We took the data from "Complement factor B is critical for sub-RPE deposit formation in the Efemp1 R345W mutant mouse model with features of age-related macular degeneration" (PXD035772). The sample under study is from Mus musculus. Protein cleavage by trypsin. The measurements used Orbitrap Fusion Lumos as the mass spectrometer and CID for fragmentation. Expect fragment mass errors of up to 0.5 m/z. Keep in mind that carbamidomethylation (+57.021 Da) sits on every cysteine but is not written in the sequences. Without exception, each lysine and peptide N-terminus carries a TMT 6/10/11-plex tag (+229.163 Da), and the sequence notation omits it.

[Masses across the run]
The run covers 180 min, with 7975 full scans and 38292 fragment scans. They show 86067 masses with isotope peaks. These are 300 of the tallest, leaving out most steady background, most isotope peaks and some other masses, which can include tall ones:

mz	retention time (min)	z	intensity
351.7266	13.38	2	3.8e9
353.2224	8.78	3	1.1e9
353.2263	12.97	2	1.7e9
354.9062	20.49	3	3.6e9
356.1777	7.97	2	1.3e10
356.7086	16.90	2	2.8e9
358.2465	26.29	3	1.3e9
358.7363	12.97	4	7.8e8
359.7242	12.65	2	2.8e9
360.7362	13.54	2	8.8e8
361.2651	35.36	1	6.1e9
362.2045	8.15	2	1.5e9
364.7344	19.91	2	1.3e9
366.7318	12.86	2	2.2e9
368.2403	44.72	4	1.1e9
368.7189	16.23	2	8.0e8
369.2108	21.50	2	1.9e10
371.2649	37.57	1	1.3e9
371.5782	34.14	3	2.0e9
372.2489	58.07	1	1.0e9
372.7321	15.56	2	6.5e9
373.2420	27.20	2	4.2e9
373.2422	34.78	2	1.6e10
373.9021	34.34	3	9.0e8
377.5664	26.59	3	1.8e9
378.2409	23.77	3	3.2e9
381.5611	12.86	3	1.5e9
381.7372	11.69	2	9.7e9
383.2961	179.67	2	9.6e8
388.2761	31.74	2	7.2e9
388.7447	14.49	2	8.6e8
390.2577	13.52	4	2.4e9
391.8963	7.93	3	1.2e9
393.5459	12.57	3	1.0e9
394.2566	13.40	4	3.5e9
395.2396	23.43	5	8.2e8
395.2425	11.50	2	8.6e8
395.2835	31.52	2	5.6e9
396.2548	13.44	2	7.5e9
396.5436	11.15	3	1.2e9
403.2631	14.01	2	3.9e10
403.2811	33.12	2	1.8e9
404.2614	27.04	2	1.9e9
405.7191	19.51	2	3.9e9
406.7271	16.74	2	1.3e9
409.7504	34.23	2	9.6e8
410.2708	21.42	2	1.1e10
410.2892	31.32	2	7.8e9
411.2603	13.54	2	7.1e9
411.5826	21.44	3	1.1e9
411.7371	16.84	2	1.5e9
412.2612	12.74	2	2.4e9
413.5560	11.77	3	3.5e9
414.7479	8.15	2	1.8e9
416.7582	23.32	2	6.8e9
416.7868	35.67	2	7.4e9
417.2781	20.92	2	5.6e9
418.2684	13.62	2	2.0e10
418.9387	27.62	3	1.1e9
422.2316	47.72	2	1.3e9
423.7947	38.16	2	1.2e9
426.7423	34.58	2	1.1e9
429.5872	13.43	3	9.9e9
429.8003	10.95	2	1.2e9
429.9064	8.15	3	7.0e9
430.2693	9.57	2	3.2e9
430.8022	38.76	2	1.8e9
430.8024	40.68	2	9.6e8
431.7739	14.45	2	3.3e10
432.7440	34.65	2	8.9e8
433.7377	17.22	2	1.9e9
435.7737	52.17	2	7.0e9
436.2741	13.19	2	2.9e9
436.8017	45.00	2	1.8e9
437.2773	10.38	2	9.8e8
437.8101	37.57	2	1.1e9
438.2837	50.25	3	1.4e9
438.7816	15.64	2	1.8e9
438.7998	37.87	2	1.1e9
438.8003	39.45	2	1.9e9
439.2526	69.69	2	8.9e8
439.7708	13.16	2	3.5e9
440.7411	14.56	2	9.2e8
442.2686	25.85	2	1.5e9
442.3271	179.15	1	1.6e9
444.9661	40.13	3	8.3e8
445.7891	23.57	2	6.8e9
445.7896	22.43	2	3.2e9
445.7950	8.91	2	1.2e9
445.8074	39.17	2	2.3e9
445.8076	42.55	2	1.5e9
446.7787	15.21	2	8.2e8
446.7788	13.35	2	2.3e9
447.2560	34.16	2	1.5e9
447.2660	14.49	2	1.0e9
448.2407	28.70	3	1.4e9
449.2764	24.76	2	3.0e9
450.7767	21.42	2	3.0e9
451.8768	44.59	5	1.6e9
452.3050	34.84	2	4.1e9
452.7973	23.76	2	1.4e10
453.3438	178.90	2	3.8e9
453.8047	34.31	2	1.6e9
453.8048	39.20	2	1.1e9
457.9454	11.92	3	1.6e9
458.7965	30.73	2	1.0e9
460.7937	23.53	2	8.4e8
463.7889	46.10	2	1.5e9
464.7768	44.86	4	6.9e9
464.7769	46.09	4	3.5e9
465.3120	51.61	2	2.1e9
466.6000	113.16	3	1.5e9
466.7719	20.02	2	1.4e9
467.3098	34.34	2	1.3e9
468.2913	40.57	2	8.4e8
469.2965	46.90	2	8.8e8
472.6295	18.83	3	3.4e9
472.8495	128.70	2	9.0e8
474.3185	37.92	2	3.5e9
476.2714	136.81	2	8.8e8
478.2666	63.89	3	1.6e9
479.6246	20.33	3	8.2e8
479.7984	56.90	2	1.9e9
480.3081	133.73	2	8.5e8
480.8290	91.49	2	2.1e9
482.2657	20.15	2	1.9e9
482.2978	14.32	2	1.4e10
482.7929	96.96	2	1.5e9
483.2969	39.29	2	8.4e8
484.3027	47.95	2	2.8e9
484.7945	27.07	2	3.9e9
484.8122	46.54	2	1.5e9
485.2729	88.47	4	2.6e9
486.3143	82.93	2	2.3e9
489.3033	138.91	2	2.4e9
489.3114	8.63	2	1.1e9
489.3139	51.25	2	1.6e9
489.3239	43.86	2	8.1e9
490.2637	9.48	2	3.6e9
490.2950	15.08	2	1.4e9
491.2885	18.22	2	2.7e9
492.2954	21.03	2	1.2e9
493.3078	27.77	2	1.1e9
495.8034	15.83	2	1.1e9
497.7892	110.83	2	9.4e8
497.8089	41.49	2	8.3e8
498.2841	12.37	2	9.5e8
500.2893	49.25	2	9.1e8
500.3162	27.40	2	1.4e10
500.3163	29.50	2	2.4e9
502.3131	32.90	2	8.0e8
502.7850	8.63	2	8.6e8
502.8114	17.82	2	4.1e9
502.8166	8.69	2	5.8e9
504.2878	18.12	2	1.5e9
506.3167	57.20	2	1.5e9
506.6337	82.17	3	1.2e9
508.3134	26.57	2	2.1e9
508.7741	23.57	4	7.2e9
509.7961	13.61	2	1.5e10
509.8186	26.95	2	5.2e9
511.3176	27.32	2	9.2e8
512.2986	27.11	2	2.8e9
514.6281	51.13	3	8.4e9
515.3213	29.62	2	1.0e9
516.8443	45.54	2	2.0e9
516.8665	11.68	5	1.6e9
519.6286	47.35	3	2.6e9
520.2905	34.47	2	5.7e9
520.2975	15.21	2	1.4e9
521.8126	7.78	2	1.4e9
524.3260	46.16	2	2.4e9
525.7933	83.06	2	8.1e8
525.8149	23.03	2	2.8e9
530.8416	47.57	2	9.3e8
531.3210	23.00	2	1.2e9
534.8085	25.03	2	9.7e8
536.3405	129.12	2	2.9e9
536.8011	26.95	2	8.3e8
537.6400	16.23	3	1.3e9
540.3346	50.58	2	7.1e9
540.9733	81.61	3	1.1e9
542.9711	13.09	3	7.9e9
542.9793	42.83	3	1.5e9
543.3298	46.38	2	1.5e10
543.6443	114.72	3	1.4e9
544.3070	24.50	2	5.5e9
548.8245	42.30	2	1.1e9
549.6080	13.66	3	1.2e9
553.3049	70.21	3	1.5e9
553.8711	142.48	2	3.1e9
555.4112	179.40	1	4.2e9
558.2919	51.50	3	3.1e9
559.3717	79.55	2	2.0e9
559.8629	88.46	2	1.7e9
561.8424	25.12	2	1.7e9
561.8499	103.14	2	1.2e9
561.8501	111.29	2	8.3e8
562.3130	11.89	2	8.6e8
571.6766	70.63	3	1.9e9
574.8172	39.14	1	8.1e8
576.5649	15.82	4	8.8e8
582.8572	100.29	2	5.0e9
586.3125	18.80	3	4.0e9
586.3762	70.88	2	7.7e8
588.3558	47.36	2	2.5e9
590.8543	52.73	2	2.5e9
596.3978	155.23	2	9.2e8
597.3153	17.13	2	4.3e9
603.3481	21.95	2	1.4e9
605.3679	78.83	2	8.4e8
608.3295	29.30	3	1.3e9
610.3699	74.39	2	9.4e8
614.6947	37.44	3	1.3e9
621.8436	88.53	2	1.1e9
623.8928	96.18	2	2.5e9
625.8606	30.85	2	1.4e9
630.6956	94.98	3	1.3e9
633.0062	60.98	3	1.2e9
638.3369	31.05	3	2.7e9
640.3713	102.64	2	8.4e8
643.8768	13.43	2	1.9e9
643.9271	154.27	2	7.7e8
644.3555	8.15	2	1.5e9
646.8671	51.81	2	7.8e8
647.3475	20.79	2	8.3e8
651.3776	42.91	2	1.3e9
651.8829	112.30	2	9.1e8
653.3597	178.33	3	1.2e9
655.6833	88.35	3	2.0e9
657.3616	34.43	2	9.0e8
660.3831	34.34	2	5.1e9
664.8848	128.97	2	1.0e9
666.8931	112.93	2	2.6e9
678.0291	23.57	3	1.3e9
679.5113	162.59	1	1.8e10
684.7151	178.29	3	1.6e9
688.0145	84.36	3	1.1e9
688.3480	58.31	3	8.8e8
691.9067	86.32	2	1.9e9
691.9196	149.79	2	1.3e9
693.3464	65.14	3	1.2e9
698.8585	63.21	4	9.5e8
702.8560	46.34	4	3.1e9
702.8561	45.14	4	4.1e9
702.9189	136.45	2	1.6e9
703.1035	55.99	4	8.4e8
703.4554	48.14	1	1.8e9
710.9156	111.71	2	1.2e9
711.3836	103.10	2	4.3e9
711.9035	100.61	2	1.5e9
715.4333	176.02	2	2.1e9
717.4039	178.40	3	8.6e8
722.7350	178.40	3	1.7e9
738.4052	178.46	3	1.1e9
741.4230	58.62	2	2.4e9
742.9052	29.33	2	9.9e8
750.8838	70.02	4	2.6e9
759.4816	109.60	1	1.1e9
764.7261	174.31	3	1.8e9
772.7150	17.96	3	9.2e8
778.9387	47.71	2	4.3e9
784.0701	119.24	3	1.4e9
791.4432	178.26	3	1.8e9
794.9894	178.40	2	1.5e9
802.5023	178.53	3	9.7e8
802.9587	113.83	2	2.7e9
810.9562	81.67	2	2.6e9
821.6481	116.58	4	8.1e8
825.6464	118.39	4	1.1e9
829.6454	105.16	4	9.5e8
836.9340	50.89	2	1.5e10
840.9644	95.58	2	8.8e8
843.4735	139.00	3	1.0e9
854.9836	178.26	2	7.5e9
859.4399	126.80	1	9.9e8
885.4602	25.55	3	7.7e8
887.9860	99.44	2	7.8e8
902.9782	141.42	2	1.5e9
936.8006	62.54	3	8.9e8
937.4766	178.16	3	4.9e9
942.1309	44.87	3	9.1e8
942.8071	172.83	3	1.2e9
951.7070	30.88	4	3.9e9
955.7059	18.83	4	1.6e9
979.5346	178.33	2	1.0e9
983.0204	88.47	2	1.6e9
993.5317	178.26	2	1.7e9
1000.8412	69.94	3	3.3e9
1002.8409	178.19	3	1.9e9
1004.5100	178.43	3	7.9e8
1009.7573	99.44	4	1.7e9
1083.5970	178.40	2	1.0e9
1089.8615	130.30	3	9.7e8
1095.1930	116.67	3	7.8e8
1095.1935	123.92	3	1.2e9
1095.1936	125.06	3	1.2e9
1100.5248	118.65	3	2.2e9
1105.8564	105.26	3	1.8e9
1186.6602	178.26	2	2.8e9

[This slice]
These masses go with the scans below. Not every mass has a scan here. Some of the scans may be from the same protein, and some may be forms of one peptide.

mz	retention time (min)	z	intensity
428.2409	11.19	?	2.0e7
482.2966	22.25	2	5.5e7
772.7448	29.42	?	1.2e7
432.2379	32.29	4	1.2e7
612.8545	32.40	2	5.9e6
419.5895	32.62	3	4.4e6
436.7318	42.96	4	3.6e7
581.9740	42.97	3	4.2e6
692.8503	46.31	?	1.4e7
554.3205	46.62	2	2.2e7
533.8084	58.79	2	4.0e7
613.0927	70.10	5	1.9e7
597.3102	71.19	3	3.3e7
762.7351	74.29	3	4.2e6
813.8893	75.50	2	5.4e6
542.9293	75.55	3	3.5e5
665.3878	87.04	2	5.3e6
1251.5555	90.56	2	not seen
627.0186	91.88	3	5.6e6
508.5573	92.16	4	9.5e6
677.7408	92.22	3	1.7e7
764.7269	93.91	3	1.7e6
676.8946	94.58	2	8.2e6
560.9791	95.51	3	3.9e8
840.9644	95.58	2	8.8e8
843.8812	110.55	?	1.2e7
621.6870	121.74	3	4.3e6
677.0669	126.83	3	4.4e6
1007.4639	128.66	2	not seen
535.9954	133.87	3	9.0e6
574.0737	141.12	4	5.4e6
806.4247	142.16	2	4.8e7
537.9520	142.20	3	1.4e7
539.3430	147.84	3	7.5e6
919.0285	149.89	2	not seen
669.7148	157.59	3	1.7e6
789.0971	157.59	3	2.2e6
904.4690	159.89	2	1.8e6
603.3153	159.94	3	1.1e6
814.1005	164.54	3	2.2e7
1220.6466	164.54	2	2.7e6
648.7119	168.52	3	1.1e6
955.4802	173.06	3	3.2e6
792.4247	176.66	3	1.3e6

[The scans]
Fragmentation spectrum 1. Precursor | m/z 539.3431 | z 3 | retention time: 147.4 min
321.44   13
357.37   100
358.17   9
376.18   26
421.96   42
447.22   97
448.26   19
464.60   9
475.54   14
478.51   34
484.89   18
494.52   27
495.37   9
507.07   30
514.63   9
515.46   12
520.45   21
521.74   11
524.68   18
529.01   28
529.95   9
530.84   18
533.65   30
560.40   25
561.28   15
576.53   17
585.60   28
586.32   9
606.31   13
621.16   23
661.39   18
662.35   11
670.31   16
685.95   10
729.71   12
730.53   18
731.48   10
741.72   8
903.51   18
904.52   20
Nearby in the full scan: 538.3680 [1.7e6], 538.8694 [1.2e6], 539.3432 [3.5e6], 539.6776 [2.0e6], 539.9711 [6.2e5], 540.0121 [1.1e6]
Shortlist:
1. RVLDELTLAK, 0.99
Peak labels: 357.37 -> b4^2; 376.18 -> y1; 421.96 -> b5^2; 447.22 -> y2; 448.26 -> y2 iso1; 478.51 -> b6^2; 529.01 -> b7^2; 533.65 -> p-H2O^3; 560.40 -> y3; 585.60 -> b8^2; 661.39 -> y4; 903.51 -> y6

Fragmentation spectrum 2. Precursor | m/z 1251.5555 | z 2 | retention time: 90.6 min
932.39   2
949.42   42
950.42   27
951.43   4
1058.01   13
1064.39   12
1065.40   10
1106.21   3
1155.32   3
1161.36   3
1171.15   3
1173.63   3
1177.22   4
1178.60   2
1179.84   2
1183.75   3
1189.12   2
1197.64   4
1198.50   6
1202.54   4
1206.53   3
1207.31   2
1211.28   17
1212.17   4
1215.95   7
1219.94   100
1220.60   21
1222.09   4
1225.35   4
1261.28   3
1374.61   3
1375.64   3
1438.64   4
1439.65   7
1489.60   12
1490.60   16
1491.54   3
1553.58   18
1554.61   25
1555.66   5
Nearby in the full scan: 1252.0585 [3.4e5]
Shortlist:
1. EGICGSCAM(+15.99)NIN(+0.98)GGNTLACTR, 0.60
2. none of these, 0.40
Peak labels: 932.39 -> y9-NH3; 949.42 -> y9; 950.42 -> y9 iso1; 1064.39 -> b8 or y10; 1211.28 -> b9; 1212.17 -> b9 iso1; 1553.58 -> b12

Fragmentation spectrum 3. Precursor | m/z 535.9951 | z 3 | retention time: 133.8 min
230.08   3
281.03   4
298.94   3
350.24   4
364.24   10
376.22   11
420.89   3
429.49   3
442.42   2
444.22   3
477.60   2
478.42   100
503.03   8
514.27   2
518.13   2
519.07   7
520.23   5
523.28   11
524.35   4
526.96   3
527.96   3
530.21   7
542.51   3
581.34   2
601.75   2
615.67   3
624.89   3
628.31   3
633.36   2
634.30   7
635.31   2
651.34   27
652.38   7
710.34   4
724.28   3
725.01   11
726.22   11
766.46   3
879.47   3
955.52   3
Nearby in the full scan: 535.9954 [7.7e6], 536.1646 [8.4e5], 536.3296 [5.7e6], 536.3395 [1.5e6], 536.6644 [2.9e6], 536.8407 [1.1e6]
Shortlist:
1. RVLELDQFK, 0.99
Peak labels: 364.24 -> b4^2; 376.22 -> y1; 420.89 -> b5^2; 478.42 -> b6^2; 523.28 -> y2; 524.35 -> y2 iso1; 542.51 -> b7^2; 581.34 -> b3-NH3; 633.36 -> y3-H2O; 634.30 -> y3-NH3; 635.31 -> y3-NH3 iso1; 651.34 -> y3; 652.38 -> y3 iso1; 766.46 -> y4; 879.47 -> y5; 955.52 -> b6

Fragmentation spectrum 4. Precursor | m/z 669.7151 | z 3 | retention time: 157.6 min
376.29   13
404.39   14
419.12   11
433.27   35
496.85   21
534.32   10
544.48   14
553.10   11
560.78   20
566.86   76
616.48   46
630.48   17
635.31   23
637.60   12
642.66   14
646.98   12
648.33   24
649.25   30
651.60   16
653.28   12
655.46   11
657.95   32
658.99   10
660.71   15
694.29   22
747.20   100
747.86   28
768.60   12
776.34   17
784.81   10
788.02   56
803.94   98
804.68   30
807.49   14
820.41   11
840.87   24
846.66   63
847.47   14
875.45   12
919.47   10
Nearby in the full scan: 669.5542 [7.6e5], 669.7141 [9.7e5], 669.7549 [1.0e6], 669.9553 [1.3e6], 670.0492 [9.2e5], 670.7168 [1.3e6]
Shortlist:
1. GM(+15.99)LSALTNVVQNTGK, 0.99
Peak labels: 376.29 -> y1; 433.27 -> y2; 534.32 -> y3; 566.86 -> b9^2; 616.48 -> b10^2; 648.33 -> y4; 776.34 -> y5; 807.49 -> b14-H2O^2; 875.45 -> y6; 919.47 -> b7

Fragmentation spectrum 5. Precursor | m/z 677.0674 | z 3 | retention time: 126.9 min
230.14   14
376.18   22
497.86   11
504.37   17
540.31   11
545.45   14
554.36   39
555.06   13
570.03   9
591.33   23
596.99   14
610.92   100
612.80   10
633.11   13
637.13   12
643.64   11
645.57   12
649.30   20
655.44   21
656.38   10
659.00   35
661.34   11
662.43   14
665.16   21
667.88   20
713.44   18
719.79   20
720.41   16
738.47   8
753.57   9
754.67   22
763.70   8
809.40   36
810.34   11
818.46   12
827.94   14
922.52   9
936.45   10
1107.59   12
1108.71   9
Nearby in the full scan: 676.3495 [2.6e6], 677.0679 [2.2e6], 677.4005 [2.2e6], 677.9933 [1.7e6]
Shortlist:
1. REVVPPSIIMSSQK, 0.99
Peak labels: 376.18 -> y1; 497.86 -> b7^2; 504.37 -> y2; 545.45 -> b8-H2O^2; 554.36 -> b8^2; 591.33 -> y3; 610.92 -> b9^2; 659.00 -> y10^2; 661.34 -> y4-NH3; 667.88 -> b10-NH3^2 or b10-H2O^2; 713.44 -> b4; 719.79 -> b11^2; 763.70 -> b12^2; 809.40 -> y5; 810.34 -> y5 iso1; 818.46 -> b13-H2O^2; 827.94 -> b13^2; 922.52 -> y6; 1107.59 -> b8; 1108.71 -> b8 iso1

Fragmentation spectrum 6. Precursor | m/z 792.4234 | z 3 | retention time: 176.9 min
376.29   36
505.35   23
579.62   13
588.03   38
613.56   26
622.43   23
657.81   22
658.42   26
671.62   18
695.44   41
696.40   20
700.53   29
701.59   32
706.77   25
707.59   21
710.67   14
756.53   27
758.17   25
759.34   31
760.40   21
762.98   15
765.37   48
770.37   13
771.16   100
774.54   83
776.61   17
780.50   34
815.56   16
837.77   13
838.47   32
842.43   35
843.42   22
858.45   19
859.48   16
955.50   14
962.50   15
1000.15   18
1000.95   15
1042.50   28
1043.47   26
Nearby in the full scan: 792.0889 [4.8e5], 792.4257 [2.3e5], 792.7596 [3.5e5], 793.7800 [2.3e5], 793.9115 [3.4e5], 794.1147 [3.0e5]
Shortlist: unassigned

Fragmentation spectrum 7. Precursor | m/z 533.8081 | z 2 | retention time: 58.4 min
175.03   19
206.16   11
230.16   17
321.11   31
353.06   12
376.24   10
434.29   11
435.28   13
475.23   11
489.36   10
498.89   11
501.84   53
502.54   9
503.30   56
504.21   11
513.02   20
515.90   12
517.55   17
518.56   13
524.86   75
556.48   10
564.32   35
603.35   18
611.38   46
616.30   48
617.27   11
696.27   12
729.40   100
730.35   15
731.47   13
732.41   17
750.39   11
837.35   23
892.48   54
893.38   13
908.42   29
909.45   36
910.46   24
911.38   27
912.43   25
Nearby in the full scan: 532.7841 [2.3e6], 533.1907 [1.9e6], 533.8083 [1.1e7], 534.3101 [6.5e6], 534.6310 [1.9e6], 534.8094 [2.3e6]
Shortlist:
1. SGEILYR, 0.70
2. none of these, 0.30
Peak labels: 175.03 -> y1; 321.11 -> y2-NH3; 434.29 -> y3-NH3; 475.23 -> a3; 503.30 -> b3; 504.21 -> b3 iso1; 524.86 -> p-H2O^2; 564.32 -> y4; 616.30 -> b4; 617.27 -> b4 iso1; 729.40 -> b5; 730.35 -> b5 iso1; 732.41 -> y6-H2O; 750.39 -> y6; 892.48 -> b6; 893.38 -> b6 iso1

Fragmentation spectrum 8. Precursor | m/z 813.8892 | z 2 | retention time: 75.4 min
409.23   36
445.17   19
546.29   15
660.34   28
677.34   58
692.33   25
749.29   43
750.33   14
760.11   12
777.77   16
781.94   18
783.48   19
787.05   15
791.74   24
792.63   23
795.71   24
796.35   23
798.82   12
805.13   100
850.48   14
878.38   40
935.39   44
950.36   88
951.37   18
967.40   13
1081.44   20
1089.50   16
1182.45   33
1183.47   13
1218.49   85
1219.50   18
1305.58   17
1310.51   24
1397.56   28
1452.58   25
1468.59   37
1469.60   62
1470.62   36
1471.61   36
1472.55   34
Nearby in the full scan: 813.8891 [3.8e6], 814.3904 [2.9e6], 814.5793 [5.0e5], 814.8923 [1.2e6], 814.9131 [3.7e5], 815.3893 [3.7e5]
Shortlist:
1. SQTNW(+31.99)GPGESFR, 0.90
Peak labels: 409.23 -> y3; 445.17 -> b2; 546.29 -> b3; 660.34 -> b4; 692.33 -> y6; 749.29 -> y7; 750.33 -> y7 iso1; 805.13 -> p-H2O^2; 850.48 -> a5; 878.38 -> b5; 935.39 -> b6; 950.36 -> y8-NH3; 951.37 -> y8-NH3 iso1; 967.40 -> y8; 1081.44 -> y9; 1089.50 -> b8; 1182.45 -> y10; 1183.47 -> y10 iso1; 1218.49 -> b9; 1219.50 -> b9 iso1; 1305.58 -> b10; 1310.51 -> y11; 1452.58 -> b11

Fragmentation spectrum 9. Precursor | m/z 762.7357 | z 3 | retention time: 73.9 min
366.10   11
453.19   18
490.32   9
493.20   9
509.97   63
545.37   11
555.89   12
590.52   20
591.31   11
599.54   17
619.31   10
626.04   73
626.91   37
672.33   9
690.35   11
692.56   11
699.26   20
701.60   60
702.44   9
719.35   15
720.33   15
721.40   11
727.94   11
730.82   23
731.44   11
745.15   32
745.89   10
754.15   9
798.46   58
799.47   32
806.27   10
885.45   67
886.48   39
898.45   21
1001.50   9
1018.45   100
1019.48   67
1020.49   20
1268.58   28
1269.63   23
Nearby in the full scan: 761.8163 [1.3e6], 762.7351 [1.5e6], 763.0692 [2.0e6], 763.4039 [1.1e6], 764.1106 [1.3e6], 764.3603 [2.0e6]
Shortlist:
1. NAGQVVSPQSAPACAENK, 0.90
Peak labels: 490.32 -> y2; 509.97 -> y7^2; 545.37 -> y8^2; 555.89 -> b9^2; 590.52 -> b10-H2O^2; 599.54 -> b10^2; 619.31 -> y3; 626.04 -> b11-H2O^2; 672.33 -> y4-H2O; 690.35 -> y4; 699.26 -> b5; 701.60 -> y11^2; 719.35 -> b13^2; 745.15 -> y12^2; 798.46 -> b6; 799.47 -> b6 iso1; 885.45 -> b7; 886.48 -> b7 iso1; 1001.50 -> y7-NH3; 1018.45 -> y7; 1019.48 -> y7 iso1; 1268.58 -> b11; 1269.63 -> b11 iso1

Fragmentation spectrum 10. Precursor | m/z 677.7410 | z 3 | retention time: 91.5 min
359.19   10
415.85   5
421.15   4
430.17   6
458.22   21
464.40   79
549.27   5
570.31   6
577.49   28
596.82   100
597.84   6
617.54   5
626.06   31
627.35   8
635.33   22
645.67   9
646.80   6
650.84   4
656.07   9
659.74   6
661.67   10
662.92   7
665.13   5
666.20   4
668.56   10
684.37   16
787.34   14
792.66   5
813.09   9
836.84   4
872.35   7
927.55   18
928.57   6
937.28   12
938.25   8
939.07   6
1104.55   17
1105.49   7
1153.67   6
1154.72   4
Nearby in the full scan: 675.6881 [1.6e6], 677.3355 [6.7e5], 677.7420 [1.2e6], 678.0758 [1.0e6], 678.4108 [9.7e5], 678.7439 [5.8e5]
Shortlist:
1. EVPEPPPEPPKK, 0.99
Peak labels: 359.19 -> b1; 415.85 -> y3^2; 430.17 -> a2; 458.22 -> b2; 464.40 -> y4^2; 577.49 -> y6^2; 626.06 -> y7^2; 684.37 -> b4; 787.34 -> y10^2; 836.84 -> y11^2; 927.55 -> y4; 928.57 -> y4 iso1; 1104.55 -> b8; 1105.49 -> b8 iso1; 1153.67 -> y6; 1154.72 -> y6 iso1

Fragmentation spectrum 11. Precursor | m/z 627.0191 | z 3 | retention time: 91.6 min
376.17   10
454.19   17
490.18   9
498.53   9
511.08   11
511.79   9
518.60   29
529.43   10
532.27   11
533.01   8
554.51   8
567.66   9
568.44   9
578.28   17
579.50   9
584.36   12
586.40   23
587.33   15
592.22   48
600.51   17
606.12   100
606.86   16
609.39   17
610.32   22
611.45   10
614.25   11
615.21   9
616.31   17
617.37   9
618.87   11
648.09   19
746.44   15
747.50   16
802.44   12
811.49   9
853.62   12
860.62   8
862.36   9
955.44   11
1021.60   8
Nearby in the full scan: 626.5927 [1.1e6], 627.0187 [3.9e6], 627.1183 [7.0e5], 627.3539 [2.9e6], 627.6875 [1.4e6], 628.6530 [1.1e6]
Shortlist:
1. LLQM(+15.99)QPAQHGEIIR, 0.60
2. none of these, 0.40
Peak labels: 511.08 -> y9^2; 578.28 -> b8^2; 584.36 -> b3

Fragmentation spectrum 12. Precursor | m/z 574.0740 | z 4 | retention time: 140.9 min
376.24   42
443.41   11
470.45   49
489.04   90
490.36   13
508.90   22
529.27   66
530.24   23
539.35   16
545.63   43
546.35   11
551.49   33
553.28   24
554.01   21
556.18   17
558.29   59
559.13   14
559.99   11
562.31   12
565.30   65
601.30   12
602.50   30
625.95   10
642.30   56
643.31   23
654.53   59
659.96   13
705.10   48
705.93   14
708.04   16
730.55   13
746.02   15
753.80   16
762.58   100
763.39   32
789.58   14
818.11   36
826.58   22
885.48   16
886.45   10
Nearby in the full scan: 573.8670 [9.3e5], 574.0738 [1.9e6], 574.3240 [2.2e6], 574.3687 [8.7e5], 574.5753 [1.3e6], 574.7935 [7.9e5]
Shortlist:
1. LDALQDTGM(+15.99)NHHLLLK, 0.99
Peak labels: 376.24 -> y1; 470.45 -> y10^3; 508.90 -> y11^3; 529.27 -> b3; 530.24 -> b3 iso1; 551.49 -> y12^3; 602.50 -> y3; 625.95 -> y8^2; 642.30 -> b4; 643.31 -> b4 iso1; 654.53 -> y9^2; 705.10 -> y10^2; 762.58 -> y11^2; 826.58 -> y12^2; 885.48 -> b6; 886.45 -> b6 iso1

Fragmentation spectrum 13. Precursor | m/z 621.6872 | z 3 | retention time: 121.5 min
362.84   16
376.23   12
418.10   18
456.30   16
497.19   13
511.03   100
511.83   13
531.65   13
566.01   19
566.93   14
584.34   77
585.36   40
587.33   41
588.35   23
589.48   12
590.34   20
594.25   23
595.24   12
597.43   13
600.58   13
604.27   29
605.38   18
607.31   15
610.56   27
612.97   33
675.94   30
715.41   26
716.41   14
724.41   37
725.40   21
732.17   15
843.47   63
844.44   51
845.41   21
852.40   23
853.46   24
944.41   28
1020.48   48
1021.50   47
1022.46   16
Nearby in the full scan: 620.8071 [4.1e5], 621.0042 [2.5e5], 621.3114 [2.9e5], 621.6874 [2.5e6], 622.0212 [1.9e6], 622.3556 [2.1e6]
Shortlist:
1. LLQMQPAQHGEIIR, 0.99
Peak labels: 362.84 -> y6^2; 456.30 -> b2; 511.03 -> y9^2; 584.34 -> b3; 587.33 -> y5; 715.41 -> b4; 716.41 -> b4 iso1; 724.41 -> y6; 725.40 -> y6 iso1; 732.17 -> b11^2; 843.47 -> b5; 852.40 -> y7; 1020.48 -> y9

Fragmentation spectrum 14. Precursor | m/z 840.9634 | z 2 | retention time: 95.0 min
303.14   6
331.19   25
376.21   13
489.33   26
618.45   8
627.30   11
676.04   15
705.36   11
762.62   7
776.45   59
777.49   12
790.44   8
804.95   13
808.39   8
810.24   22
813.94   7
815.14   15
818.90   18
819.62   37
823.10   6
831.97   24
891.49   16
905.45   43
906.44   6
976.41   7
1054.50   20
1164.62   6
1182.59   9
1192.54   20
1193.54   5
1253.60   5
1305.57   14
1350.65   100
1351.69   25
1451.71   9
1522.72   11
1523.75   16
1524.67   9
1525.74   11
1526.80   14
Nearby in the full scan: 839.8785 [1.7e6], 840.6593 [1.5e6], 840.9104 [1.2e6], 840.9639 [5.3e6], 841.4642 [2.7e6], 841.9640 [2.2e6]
Shortlist:
1. TPAQYDASELK, 0.99
Peak labels: 303.14 -> a1; 331.19 -> b1; 376.21 -> y1; 489.33 -> y2; 618.45 -> y3; 627.30 -> b4; 676.04 -> y10^2; 705.36 -> y4; 776.45 -> y5; 777.49 -> y5 iso1; 790.44 -> b5; 831.97 -> p-H2O^2; 891.49 -> y6; 905.45 -> b6; 906.44 -> b6 iso1; 976.41 -> b7; 1054.50 -> y7; 1182.59 -> y8; 1192.54 -> b9; 1193.54 -> b9 iso1; 1253.60 -> y9; 1305.57 -> b10; 1350.65 -> y10; 1351.69 -> y10 iso1

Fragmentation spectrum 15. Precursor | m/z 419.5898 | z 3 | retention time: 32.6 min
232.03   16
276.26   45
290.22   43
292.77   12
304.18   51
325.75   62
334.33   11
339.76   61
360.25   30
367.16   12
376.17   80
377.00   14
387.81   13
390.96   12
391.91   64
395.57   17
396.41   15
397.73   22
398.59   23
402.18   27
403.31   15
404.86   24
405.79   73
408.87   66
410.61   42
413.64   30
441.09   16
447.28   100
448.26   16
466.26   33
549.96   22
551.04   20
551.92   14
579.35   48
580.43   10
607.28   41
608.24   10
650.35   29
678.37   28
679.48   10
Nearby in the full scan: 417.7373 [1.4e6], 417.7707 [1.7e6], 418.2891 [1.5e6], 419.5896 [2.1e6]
Shortlist:
1. HVIACAK, 0.99
Peak labels: 290.22 -> b3^2; 304.18 -> y3^2; 325.75 -> b4^2; 339.76 -> y4^2; 367.16 -> b1; 376.17 -> y1; 377.00 -> y1 iso1; 405.79 -> b5^2; 413.64 -> p-H2O^3; 447.28 -> y2; 466.26 -> b2; 579.35 -> b3; 580.43 -> b3 iso1; 607.28 -> y3; 608.24 -> y3 iso1; 650.35 -> b4; 678.37 -> y4; 679.48 -> y4 iso1

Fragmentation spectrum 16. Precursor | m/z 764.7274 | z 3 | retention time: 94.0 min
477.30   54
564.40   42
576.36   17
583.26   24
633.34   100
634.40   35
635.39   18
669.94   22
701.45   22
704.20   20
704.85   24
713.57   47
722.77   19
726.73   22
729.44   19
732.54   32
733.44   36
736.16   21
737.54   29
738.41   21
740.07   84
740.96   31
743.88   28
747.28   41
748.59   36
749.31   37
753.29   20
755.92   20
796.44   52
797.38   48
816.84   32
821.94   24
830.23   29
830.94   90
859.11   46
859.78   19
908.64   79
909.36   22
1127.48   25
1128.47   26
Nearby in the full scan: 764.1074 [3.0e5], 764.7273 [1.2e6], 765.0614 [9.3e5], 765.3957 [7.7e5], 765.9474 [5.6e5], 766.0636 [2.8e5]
Shortlist:
1. GVHAEEGW(+31.99)PNSAYGVTK, 0.75
2. none of these, 0.25
Peak labels: 477.30 -> y2; 564.40 -> b8^2; 576.36 -> y3; 583.26 -> y9^2; 633.34 -> y4; 634.40 -> y4 iso1; 669.94 -> b10^2; 713.57 -> b11^2; 749.31 -> b12^2; 796.44 -> y5; 830.23 -> b13^2; 859.11 -> b14^2; 908.64 -> b15^2; 909.36 -> b7; 1127.48 -> b8

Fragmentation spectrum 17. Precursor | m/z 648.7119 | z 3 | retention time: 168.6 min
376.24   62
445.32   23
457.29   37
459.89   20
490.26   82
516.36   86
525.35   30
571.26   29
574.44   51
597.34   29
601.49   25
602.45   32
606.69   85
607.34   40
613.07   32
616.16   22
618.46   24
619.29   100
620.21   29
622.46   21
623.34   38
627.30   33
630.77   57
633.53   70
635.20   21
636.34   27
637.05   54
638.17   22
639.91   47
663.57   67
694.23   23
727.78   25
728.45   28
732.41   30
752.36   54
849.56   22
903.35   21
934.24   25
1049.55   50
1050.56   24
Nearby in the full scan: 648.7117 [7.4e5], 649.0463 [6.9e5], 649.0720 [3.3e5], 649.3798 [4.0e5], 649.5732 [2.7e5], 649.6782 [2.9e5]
Shortlist:
1. LNPPTPSIYLENK, 0.99
Peak labels: 376.24 -> y1; 457.29 -> b2; 459.89 -> b7-H2O^2; 490.26 -> y2; 516.36 -> b8-H2O^2; 525.35 -> b8^2; 597.34 -> y8^2; 606.69 -> b9^2; 619.29 -> y3; 620.21 -> y3 iso1; 663.57 -> b10^2; 727.78 -> b11^2; 732.41 -> y4; 752.36 -> b5; 849.56 -> b6; 1049.55 -> b8; 1050.56 -> b8 iso1

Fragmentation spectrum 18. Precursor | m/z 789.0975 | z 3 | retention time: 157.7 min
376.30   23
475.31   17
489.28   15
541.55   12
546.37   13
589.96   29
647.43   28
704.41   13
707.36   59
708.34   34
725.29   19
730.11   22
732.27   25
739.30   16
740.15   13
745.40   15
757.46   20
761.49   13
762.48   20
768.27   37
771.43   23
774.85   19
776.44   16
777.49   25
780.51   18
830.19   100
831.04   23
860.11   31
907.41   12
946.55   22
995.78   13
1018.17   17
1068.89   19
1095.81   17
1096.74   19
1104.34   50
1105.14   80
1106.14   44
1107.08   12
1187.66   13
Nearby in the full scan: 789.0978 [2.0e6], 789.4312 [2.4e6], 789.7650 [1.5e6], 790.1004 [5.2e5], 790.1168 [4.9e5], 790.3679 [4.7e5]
Shortlist:
1. TNFDAERDALNIETAVK, 0.99
Peak labels: 376.30 -> y1; 475.31 -> y2; 546.37 -> y3; 589.96 -> b8^2; 647.43 -> y4; 707.36 -> b4; 708.34 -> b4 iso1; 730.11 -> y11^2 or b11-H2O^2; 739.30 -> b11^2; 776.44 -> y5; 830.19 -> y13^2; 860.11 -> b13^2; 907.41 -> b6; 995.78 -> b16^2; 1018.17 -> y16^2; 1187.66 -> y9

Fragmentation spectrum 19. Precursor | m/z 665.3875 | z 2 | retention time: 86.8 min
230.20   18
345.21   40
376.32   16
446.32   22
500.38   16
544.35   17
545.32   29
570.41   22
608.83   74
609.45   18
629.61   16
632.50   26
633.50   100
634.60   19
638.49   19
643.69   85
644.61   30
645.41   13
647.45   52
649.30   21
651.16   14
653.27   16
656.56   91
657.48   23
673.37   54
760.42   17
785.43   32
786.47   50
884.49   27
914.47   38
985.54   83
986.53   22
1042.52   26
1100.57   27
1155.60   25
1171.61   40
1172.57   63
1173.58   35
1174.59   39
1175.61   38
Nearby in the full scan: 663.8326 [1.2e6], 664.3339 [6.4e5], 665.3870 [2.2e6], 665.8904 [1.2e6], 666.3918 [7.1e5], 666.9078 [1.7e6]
Shortlist:
1. DTVQIQAGLR, 0.99
Peak labels: 345.21 -> y3 or b1; 446.32 -> b2; 544.35 -> y5; 545.32 -> b3; 656.56 -> p-H2O^2; 673.37 -> b4; 785.43 -> y7; 786.47 -> b5; 884.49 -> y8; 914.47 -> b6; 985.54 -> y9; 986.53 -> y9 iso1; 1042.52 -> b8; 1155.60 -> b9

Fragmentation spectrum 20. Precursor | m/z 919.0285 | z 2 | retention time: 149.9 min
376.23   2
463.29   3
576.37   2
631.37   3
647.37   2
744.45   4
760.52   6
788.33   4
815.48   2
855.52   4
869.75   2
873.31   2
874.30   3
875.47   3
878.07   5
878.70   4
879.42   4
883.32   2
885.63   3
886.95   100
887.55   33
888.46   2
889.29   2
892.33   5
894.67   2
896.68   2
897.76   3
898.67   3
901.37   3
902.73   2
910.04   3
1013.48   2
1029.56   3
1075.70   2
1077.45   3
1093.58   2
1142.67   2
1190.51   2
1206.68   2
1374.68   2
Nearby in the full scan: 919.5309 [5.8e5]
Shortlist:
1. TNSVIAM(+15.99)DLAISK, 0.90
Peak labels: 376.23 -> y1; 463.29 -> y2; 576.37 -> y3; 631.37 -> b4; 647.37 -> y4; 744.45 -> b5; 760.52 -> y5; 815.48 -> b6; 875.47 -> y6; 910.04 -> p-H2O^2; 1077.45 -> b8; 1093.58 -> y8; 1190.51 -> b9; 1206.68 -> y9; 1374.68 -> b11

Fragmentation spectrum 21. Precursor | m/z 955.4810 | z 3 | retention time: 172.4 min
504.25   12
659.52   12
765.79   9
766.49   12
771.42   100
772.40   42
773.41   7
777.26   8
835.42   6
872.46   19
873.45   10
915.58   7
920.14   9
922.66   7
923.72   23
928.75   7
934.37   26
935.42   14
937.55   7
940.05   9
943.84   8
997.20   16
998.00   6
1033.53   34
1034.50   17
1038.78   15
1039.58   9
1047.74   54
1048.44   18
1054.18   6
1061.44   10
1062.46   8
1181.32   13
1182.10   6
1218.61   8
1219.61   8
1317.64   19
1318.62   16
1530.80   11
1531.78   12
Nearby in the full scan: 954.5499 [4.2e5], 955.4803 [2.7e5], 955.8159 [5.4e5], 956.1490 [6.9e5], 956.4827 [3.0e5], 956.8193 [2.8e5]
Shortlist:
1. EFSNQVVGQVNVEM(+15.99)DATPGIDLTR, 0.90
Peak labels: 504.25 -> y4; 659.52 -> b10^2 or y12-NH3^2; 765.79 -> b12^2 or y14-NH3^2; 771.42 -> y7; 772.40 -> y7 iso1; 835.42 -> b5; 872.46 -> y8; 873.45 -> y8 iso1; 934.37 -> b6; 935.42 -> b6 iso1; 997.20 -> b16^2; 1033.53 -> b7; 1034.50 -> b7 iso1; 1038.78 -> b17-H2O^2; 1047.74 -> b17^2; 1181.32 -> b20^2; 1218.61 -> b9; 1219.61 -> b9 iso1; 1317.64 -> b10; 1318.62 -> b10 iso1; 1530.80 -> b12; 1531.78 -> b12 iso1

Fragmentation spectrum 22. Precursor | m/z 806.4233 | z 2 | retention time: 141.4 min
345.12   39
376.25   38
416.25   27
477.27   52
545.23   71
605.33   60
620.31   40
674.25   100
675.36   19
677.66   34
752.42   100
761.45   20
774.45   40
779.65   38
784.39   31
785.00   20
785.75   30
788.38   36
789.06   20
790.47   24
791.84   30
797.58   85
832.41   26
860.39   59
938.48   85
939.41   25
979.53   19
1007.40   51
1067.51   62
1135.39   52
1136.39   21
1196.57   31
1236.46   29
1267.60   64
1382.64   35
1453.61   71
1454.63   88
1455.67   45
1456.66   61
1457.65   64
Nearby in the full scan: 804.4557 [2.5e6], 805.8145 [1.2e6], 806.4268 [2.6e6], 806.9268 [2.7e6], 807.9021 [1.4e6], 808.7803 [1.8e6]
Shortlist:
1. DAEEWFQTK, 0.99
Peak labels: 345.12 -> b1; 376.25 -> y1; 416.25 -> b2; 477.27 -> y2; 545.23 -> b3; 605.33 -> y3; 674.25 -> b4; 675.36 -> b4 iso1; 752.42 -> y4; 797.58 -> p-H2O^2; 832.41 -> a5; 860.39 -> b5; 938.48 -> y5; 939.41 -> y5 iso1; 1007.40 -> b6; 1067.51 -> y6; 1135.39 -> b7; 1136.39 -> b7 iso1; 1196.57 -> y7; 1236.46 -> b8; 1267.60 -> y8

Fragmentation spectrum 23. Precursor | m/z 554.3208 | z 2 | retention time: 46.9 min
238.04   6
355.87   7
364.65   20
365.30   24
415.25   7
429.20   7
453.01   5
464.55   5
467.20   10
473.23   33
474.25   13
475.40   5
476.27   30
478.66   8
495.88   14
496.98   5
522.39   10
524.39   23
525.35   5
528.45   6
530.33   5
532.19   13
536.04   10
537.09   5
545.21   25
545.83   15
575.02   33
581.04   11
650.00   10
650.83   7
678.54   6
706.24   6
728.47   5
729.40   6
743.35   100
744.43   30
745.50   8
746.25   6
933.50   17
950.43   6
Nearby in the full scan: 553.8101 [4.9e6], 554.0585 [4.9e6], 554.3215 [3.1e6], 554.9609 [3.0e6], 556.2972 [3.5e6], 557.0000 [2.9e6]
Shortlist: no reliable match

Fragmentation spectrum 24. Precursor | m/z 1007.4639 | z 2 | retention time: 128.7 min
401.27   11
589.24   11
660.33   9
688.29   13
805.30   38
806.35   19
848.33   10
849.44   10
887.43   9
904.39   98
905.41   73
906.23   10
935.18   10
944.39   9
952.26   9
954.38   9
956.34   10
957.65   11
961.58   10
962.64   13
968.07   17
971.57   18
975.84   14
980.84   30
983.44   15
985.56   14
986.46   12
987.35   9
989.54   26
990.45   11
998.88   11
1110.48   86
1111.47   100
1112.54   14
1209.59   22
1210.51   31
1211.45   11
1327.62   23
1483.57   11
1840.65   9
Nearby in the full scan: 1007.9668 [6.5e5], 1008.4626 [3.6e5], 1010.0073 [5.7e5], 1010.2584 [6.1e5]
Shortlist:
1. GNMGVCFDVPTSESER, 0.90
Peak labels: 401.27 -> b2; 589.24 -> b4; 660.33 -> a5; 688.29 -> b5; 805.30 -> y7; 806.35 -> y7 iso1; 848.33 -> b6; 887.43 -> y8-NH3; 904.39 -> y8; 1110.48 -> b8; 1209.59 -> b9

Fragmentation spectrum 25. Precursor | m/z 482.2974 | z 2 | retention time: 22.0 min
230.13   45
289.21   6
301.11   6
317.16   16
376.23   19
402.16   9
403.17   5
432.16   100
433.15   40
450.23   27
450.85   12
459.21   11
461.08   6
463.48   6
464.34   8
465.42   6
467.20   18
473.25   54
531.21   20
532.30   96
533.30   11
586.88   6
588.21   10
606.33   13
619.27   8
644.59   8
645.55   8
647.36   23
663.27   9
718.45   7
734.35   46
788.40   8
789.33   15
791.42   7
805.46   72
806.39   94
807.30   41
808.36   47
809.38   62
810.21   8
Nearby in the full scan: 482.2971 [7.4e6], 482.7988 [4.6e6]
Shortlist: unassigned

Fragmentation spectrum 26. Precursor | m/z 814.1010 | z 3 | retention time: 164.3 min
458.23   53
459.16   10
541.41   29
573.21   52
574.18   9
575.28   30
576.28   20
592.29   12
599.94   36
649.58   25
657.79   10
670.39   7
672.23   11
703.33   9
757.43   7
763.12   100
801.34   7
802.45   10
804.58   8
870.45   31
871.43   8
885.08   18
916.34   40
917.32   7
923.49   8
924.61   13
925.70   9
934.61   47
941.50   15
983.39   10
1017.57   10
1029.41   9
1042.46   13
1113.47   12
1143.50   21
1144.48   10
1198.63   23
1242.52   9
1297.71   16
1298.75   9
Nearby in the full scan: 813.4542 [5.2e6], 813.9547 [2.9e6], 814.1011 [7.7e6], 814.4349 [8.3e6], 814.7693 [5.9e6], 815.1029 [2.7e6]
Shortlist:
1. LAQQTVATGVVNIDEVDPEGR, 0.99
Peak labels: 458.23 -> y4; 459.16 -> y4 iso1; 573.21 -> y5; 574.18 -> y5 iso1; 599.94 -> b10^2; 649.58 -> b11^2; 670.39 -> b4; 672.23 -> y6; 763.12 -> b13^2; 801.34 -> y7; 870.45 -> b6; 871.43 -> b6 iso1; 885.08 -> b15^2; 916.34 -> y8; 917.32 -> y8 iso1; 923.49 -> b7-H2O; 934.61 -> b16^2; 941.50 -> b7; 1029.41 -> y9; 1042.46 -> b8; 1143.50 -> y10; 1144.48 -> y10 iso1; 1198.63 -> b10; 1242.52 -> y11; 1297.71 -> b11; 1298.75 -> b11 iso1

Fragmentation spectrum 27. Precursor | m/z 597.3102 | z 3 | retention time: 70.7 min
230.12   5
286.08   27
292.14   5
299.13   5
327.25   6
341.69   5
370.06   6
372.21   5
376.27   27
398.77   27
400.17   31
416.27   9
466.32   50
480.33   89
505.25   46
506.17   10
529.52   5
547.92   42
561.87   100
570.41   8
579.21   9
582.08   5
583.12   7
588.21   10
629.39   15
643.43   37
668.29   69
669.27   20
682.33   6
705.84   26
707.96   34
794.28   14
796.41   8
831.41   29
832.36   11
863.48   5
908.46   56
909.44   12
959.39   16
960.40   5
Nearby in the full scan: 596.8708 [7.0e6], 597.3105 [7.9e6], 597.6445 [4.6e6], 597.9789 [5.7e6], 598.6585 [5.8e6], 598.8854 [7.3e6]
Shortlist:
1. THDVGGYYYEK, 0.99
Peak labels: 292.14 -> b3^2; 341.69 -> b4^2; 370.06 -> b5^2; 376.27 -> y1; 398.77 -> b6^2; 416.27 -> y4^2; 480.33 -> b7^2; 505.25 -> y2; 506.17 -> y2 iso1; 561.87 -> b8^2; 583.12 -> b3; 643.43 -> b9^2; 668.29 -> y3; 669.27 -> y3 iso1; 682.33 -> b4; 707.96 -> b10^2; 796.41 -> b6; 831.41 -> y4; 832.36 -> y4 iso1; 959.39 -> b7; 960.40 -> b7 iso1

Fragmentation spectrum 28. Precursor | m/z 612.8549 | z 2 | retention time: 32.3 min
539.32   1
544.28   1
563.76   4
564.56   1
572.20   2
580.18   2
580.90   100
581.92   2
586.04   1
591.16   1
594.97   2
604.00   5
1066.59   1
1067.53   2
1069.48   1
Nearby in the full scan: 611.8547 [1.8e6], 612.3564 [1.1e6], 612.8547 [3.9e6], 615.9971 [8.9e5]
Shortlist:
1. SNLM(+15.99)GTK, 0.60
2. none of these, 0.40
Peak labels: 604.00 -> p-H2O^2

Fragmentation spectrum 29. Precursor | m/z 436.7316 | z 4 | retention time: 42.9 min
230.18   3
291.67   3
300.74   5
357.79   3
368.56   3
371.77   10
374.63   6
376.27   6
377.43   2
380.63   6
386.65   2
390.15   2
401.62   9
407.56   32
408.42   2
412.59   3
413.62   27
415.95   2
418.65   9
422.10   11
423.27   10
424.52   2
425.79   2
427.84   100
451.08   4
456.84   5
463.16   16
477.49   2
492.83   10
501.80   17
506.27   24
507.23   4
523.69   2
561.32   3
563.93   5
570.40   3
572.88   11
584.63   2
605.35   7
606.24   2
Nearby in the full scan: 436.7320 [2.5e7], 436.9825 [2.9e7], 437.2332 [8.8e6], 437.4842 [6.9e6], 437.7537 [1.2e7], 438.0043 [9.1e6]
Shortlist:
1. FEVHTEGDHSK, 0.99
Peak labels: 371.77 -> b4^2; 376.27 -> y1; 422.10 -> b5^2 or b9-H2O^3; 427.84 -> b9^3; 463.16 -> y2; 492.83 -> y7-H2O^2; 501.80 -> y7^2; 506.27 -> b2; 507.23 -> b2 iso1; 570.40 -> y8^2; 572.88 -> b8^2; 605.35 -> b3; 606.24 -> b3 iso1

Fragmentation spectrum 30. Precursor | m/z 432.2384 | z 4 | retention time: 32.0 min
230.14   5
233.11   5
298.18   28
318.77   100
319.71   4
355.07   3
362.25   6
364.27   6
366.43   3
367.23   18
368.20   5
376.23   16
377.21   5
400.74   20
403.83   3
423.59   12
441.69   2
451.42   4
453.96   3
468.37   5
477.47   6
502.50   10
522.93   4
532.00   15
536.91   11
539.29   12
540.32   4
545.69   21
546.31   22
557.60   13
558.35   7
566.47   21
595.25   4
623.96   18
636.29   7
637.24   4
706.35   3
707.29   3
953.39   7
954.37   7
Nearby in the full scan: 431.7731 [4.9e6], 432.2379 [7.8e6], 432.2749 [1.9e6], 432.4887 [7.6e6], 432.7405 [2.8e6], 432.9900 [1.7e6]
Shortlist:
1. HLDQTEHPYK, 0.99
Peak labels: 298.18 -> b3^2; 318.77 -> y3^2; 362.25 -> b4^2; 367.23 -> b1; 368.20 -> b1 iso1; 376.23 -> y1; 377.21 -> y1 iso1; 502.50 -> y6^2; 536.91 -> b7-H2O^2; 539.29 -> y2; 540.32 -> y2 iso1; 545.69 -> b7^2; 566.47 -> y7^2; 595.25 -> b3; 623.96 -> y8^2; 636.29 -> y3; 706.35 -> b4-NH3; 953.39 -> b6

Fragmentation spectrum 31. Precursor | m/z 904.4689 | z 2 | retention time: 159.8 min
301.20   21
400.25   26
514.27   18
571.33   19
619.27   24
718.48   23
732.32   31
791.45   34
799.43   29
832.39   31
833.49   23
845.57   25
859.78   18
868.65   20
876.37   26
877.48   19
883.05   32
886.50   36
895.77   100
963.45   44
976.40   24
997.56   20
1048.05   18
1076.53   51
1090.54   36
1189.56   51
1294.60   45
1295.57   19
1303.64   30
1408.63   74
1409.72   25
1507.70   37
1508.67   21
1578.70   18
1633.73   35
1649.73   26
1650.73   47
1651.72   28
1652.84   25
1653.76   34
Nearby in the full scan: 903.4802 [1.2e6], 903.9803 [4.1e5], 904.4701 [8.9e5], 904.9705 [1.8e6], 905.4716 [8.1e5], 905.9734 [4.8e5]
Shortlist:
1. AVNGFNMLINGGSER, 0.99
Peak labels: 301.20 -> b1; 400.25 -> b2; 514.27 -> b3; 571.33 -> b4; 619.27 -> y6; 718.48 -> b5; 732.32 -> y7; 832.39 -> b6; 845.57 -> y8; 895.77 -> p-H2O^2; 963.45 -> b7; 976.40 -> y9; 1076.53 -> b8; 1090.54 -> y10; 1189.56 -> b9; 1294.60 -> y12; 1295.57 -> y12 iso1; 1303.64 -> b10; 1408.63 -> y13; 1409.72 -> y13 iso1; 1507.70 -> y14; 1508.67 -> y14 iso1; 1633.73 -> b14

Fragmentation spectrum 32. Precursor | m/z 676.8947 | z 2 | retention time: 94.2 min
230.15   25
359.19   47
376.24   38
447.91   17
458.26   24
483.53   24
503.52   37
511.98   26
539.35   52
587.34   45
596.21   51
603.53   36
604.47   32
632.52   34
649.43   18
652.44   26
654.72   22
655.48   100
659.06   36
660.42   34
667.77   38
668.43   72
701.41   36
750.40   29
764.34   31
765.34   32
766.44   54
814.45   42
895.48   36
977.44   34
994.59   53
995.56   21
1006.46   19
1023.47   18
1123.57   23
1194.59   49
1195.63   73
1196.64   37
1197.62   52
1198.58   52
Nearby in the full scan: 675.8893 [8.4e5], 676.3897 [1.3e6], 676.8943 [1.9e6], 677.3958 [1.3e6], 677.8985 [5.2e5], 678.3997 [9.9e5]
Shortlist:
1. EVENLYK, 0.99
Peak labels: 359.19 -> b1; 376.24 -> y1; 458.26 -> b2; 539.35 -> y2; 587.34 -> b3; 652.44 -> y3; 667.77 -> p-H2O^2; 701.41 -> b4; 766.44 -> y4; 814.45 -> b5; 895.48 -> y5; 977.44 -> b6; 994.59 -> y6; 995.56 -> y6 iso1

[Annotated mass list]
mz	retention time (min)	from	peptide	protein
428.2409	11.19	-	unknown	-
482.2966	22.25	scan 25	unknown	-
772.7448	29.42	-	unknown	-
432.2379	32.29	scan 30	HLDQTEHPYK	Ryr1
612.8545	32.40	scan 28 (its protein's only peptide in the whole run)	SNLM(+15.99)GTK (uncertain)	Tulp3 (or a close relative), if the peptide is right (rests on one peptide)
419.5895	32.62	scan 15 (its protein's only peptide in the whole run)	HVIACAK	Msh2 (rests on one peptide)
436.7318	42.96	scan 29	FEVHTEGDHSK	Myom2
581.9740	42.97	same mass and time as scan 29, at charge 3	FEVHTEGDHSK	Myom2
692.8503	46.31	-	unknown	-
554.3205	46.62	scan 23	unknown	-
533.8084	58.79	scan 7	SGEILYR (uncertain)	Gbe1, if the peptide is right
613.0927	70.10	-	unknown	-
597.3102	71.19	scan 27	THDVGGYYYEK	Map1b
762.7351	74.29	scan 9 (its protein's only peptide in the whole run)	NAGQVVSPQSAPACAENK	Slc4a10 (rests on one peptide)
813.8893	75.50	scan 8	SQTNW(+31.99)GPGESFR	Lmnb2
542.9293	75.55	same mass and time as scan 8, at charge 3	SQTNW(+31.99)GPGESFR	Lmnb2
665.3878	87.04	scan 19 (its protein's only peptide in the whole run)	DTVQIQAGLR	Cacna1s (rests on one peptide)
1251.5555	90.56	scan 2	EGICGSCAM(+15.99)NIN(+0.98)GGNTLACTR (uncertain)	Sdhb, if the peptide is right
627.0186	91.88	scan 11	LLQM(+15.99)QPAQHGEIIR (uncertain)	Ap3b1, if the peptide is right
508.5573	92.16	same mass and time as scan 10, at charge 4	EVPEPPPEPPKK	Ryr1
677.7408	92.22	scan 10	EVPEPPPEPPKK	Ryr1
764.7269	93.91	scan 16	GVHAEEGW(+31.99)PNSAYGVTK (uncertain)	Cbr1, if the peptide is right
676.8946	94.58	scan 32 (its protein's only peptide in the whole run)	EVENLYK	Hpf1 (rests on one peptide)
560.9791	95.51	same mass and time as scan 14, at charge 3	TPAQYDASELK	Anxa2
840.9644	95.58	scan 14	TPAQYDASELK	Anxa2
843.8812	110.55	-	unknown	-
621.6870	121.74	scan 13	LLQMQPAQHGEIIR	Ap3b1
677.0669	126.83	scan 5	REVVPPSIIMSSQK	Ndufa7
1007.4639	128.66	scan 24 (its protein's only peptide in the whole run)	GNMGVCFDVPTSESER	Ddx50 (rests on one peptide)
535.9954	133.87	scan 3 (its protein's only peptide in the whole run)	RVLELDQFK	Xrcc6 (rests on one peptide)
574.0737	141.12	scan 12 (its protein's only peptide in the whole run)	LDALQDTGM(+15.99)NHHLLLK	Nucb2 (rests on one peptide)
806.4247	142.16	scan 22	DAEEWFQTK	Krt13 (or a close relative)
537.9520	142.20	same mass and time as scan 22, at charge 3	DAEEWFQTK	Krt13 (or a close relative)
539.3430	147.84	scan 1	RVLDELTLAK	Krt13 (or a close relative)
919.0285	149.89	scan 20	TNSVIAM(+15.99)DLAISK	Nid1
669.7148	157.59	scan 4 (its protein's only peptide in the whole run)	GM(+15.99)LSALTNVVQNTGK	Fam114a1 (rests on one peptide)
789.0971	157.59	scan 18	TNFDAERDALNIETAVK	Anxa2
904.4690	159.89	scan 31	AVNGFNMLINGGSER	Map1b
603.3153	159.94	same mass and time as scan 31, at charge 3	AVNGFNMLINGGSER	Map1b
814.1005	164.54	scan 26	LAQQTVATGVVNIDEVDPEGR	Lmnb2
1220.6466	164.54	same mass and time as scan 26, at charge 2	LAQQTVATGVVNIDEVDPEGR	Lmnb2
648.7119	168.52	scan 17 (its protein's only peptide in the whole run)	LNPPTPSIYLENK	Kdm6a (or a close relative) (rests on one peptide)
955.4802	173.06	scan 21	EFSNQVVGQVNVEM(+15.99)DATPGIDLTR	Krt13 (or a close relative)
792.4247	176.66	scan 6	unknown	-

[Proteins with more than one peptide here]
- Scans 1, 21 and 22: 3 peptides of Keratin, type I cytoskeletal 13 (Krt13, P08730). These scans cover residues 205-214, 241-264 and 283-291 of its 437 residues.
- Scans 8 and 26: 2 peptides of Lamin-B2 (Lmnb2, P21619). These scans cover residues 440-460 and 526-537 of its 596 residues.
- Scans 10 and 30: 2 peptides of Ryanodine receptor 1 (Ryr1, E9PZQ0). These scans cover residues 3606-3615 and 4507-4518 of its 5035 residues.
- Scans 14 and 18: 2 peptides of Annexin A2 (Anxa2, P07356). These scans cover residues 31-47 and 105-115 of its 339 residues.
- Scans 27 and 31: 2 peptides of Microtubule-associated protein 1B (Map1b, P14873). These scans cover residues 276-290 and 1894-1904 of its 2464 residues.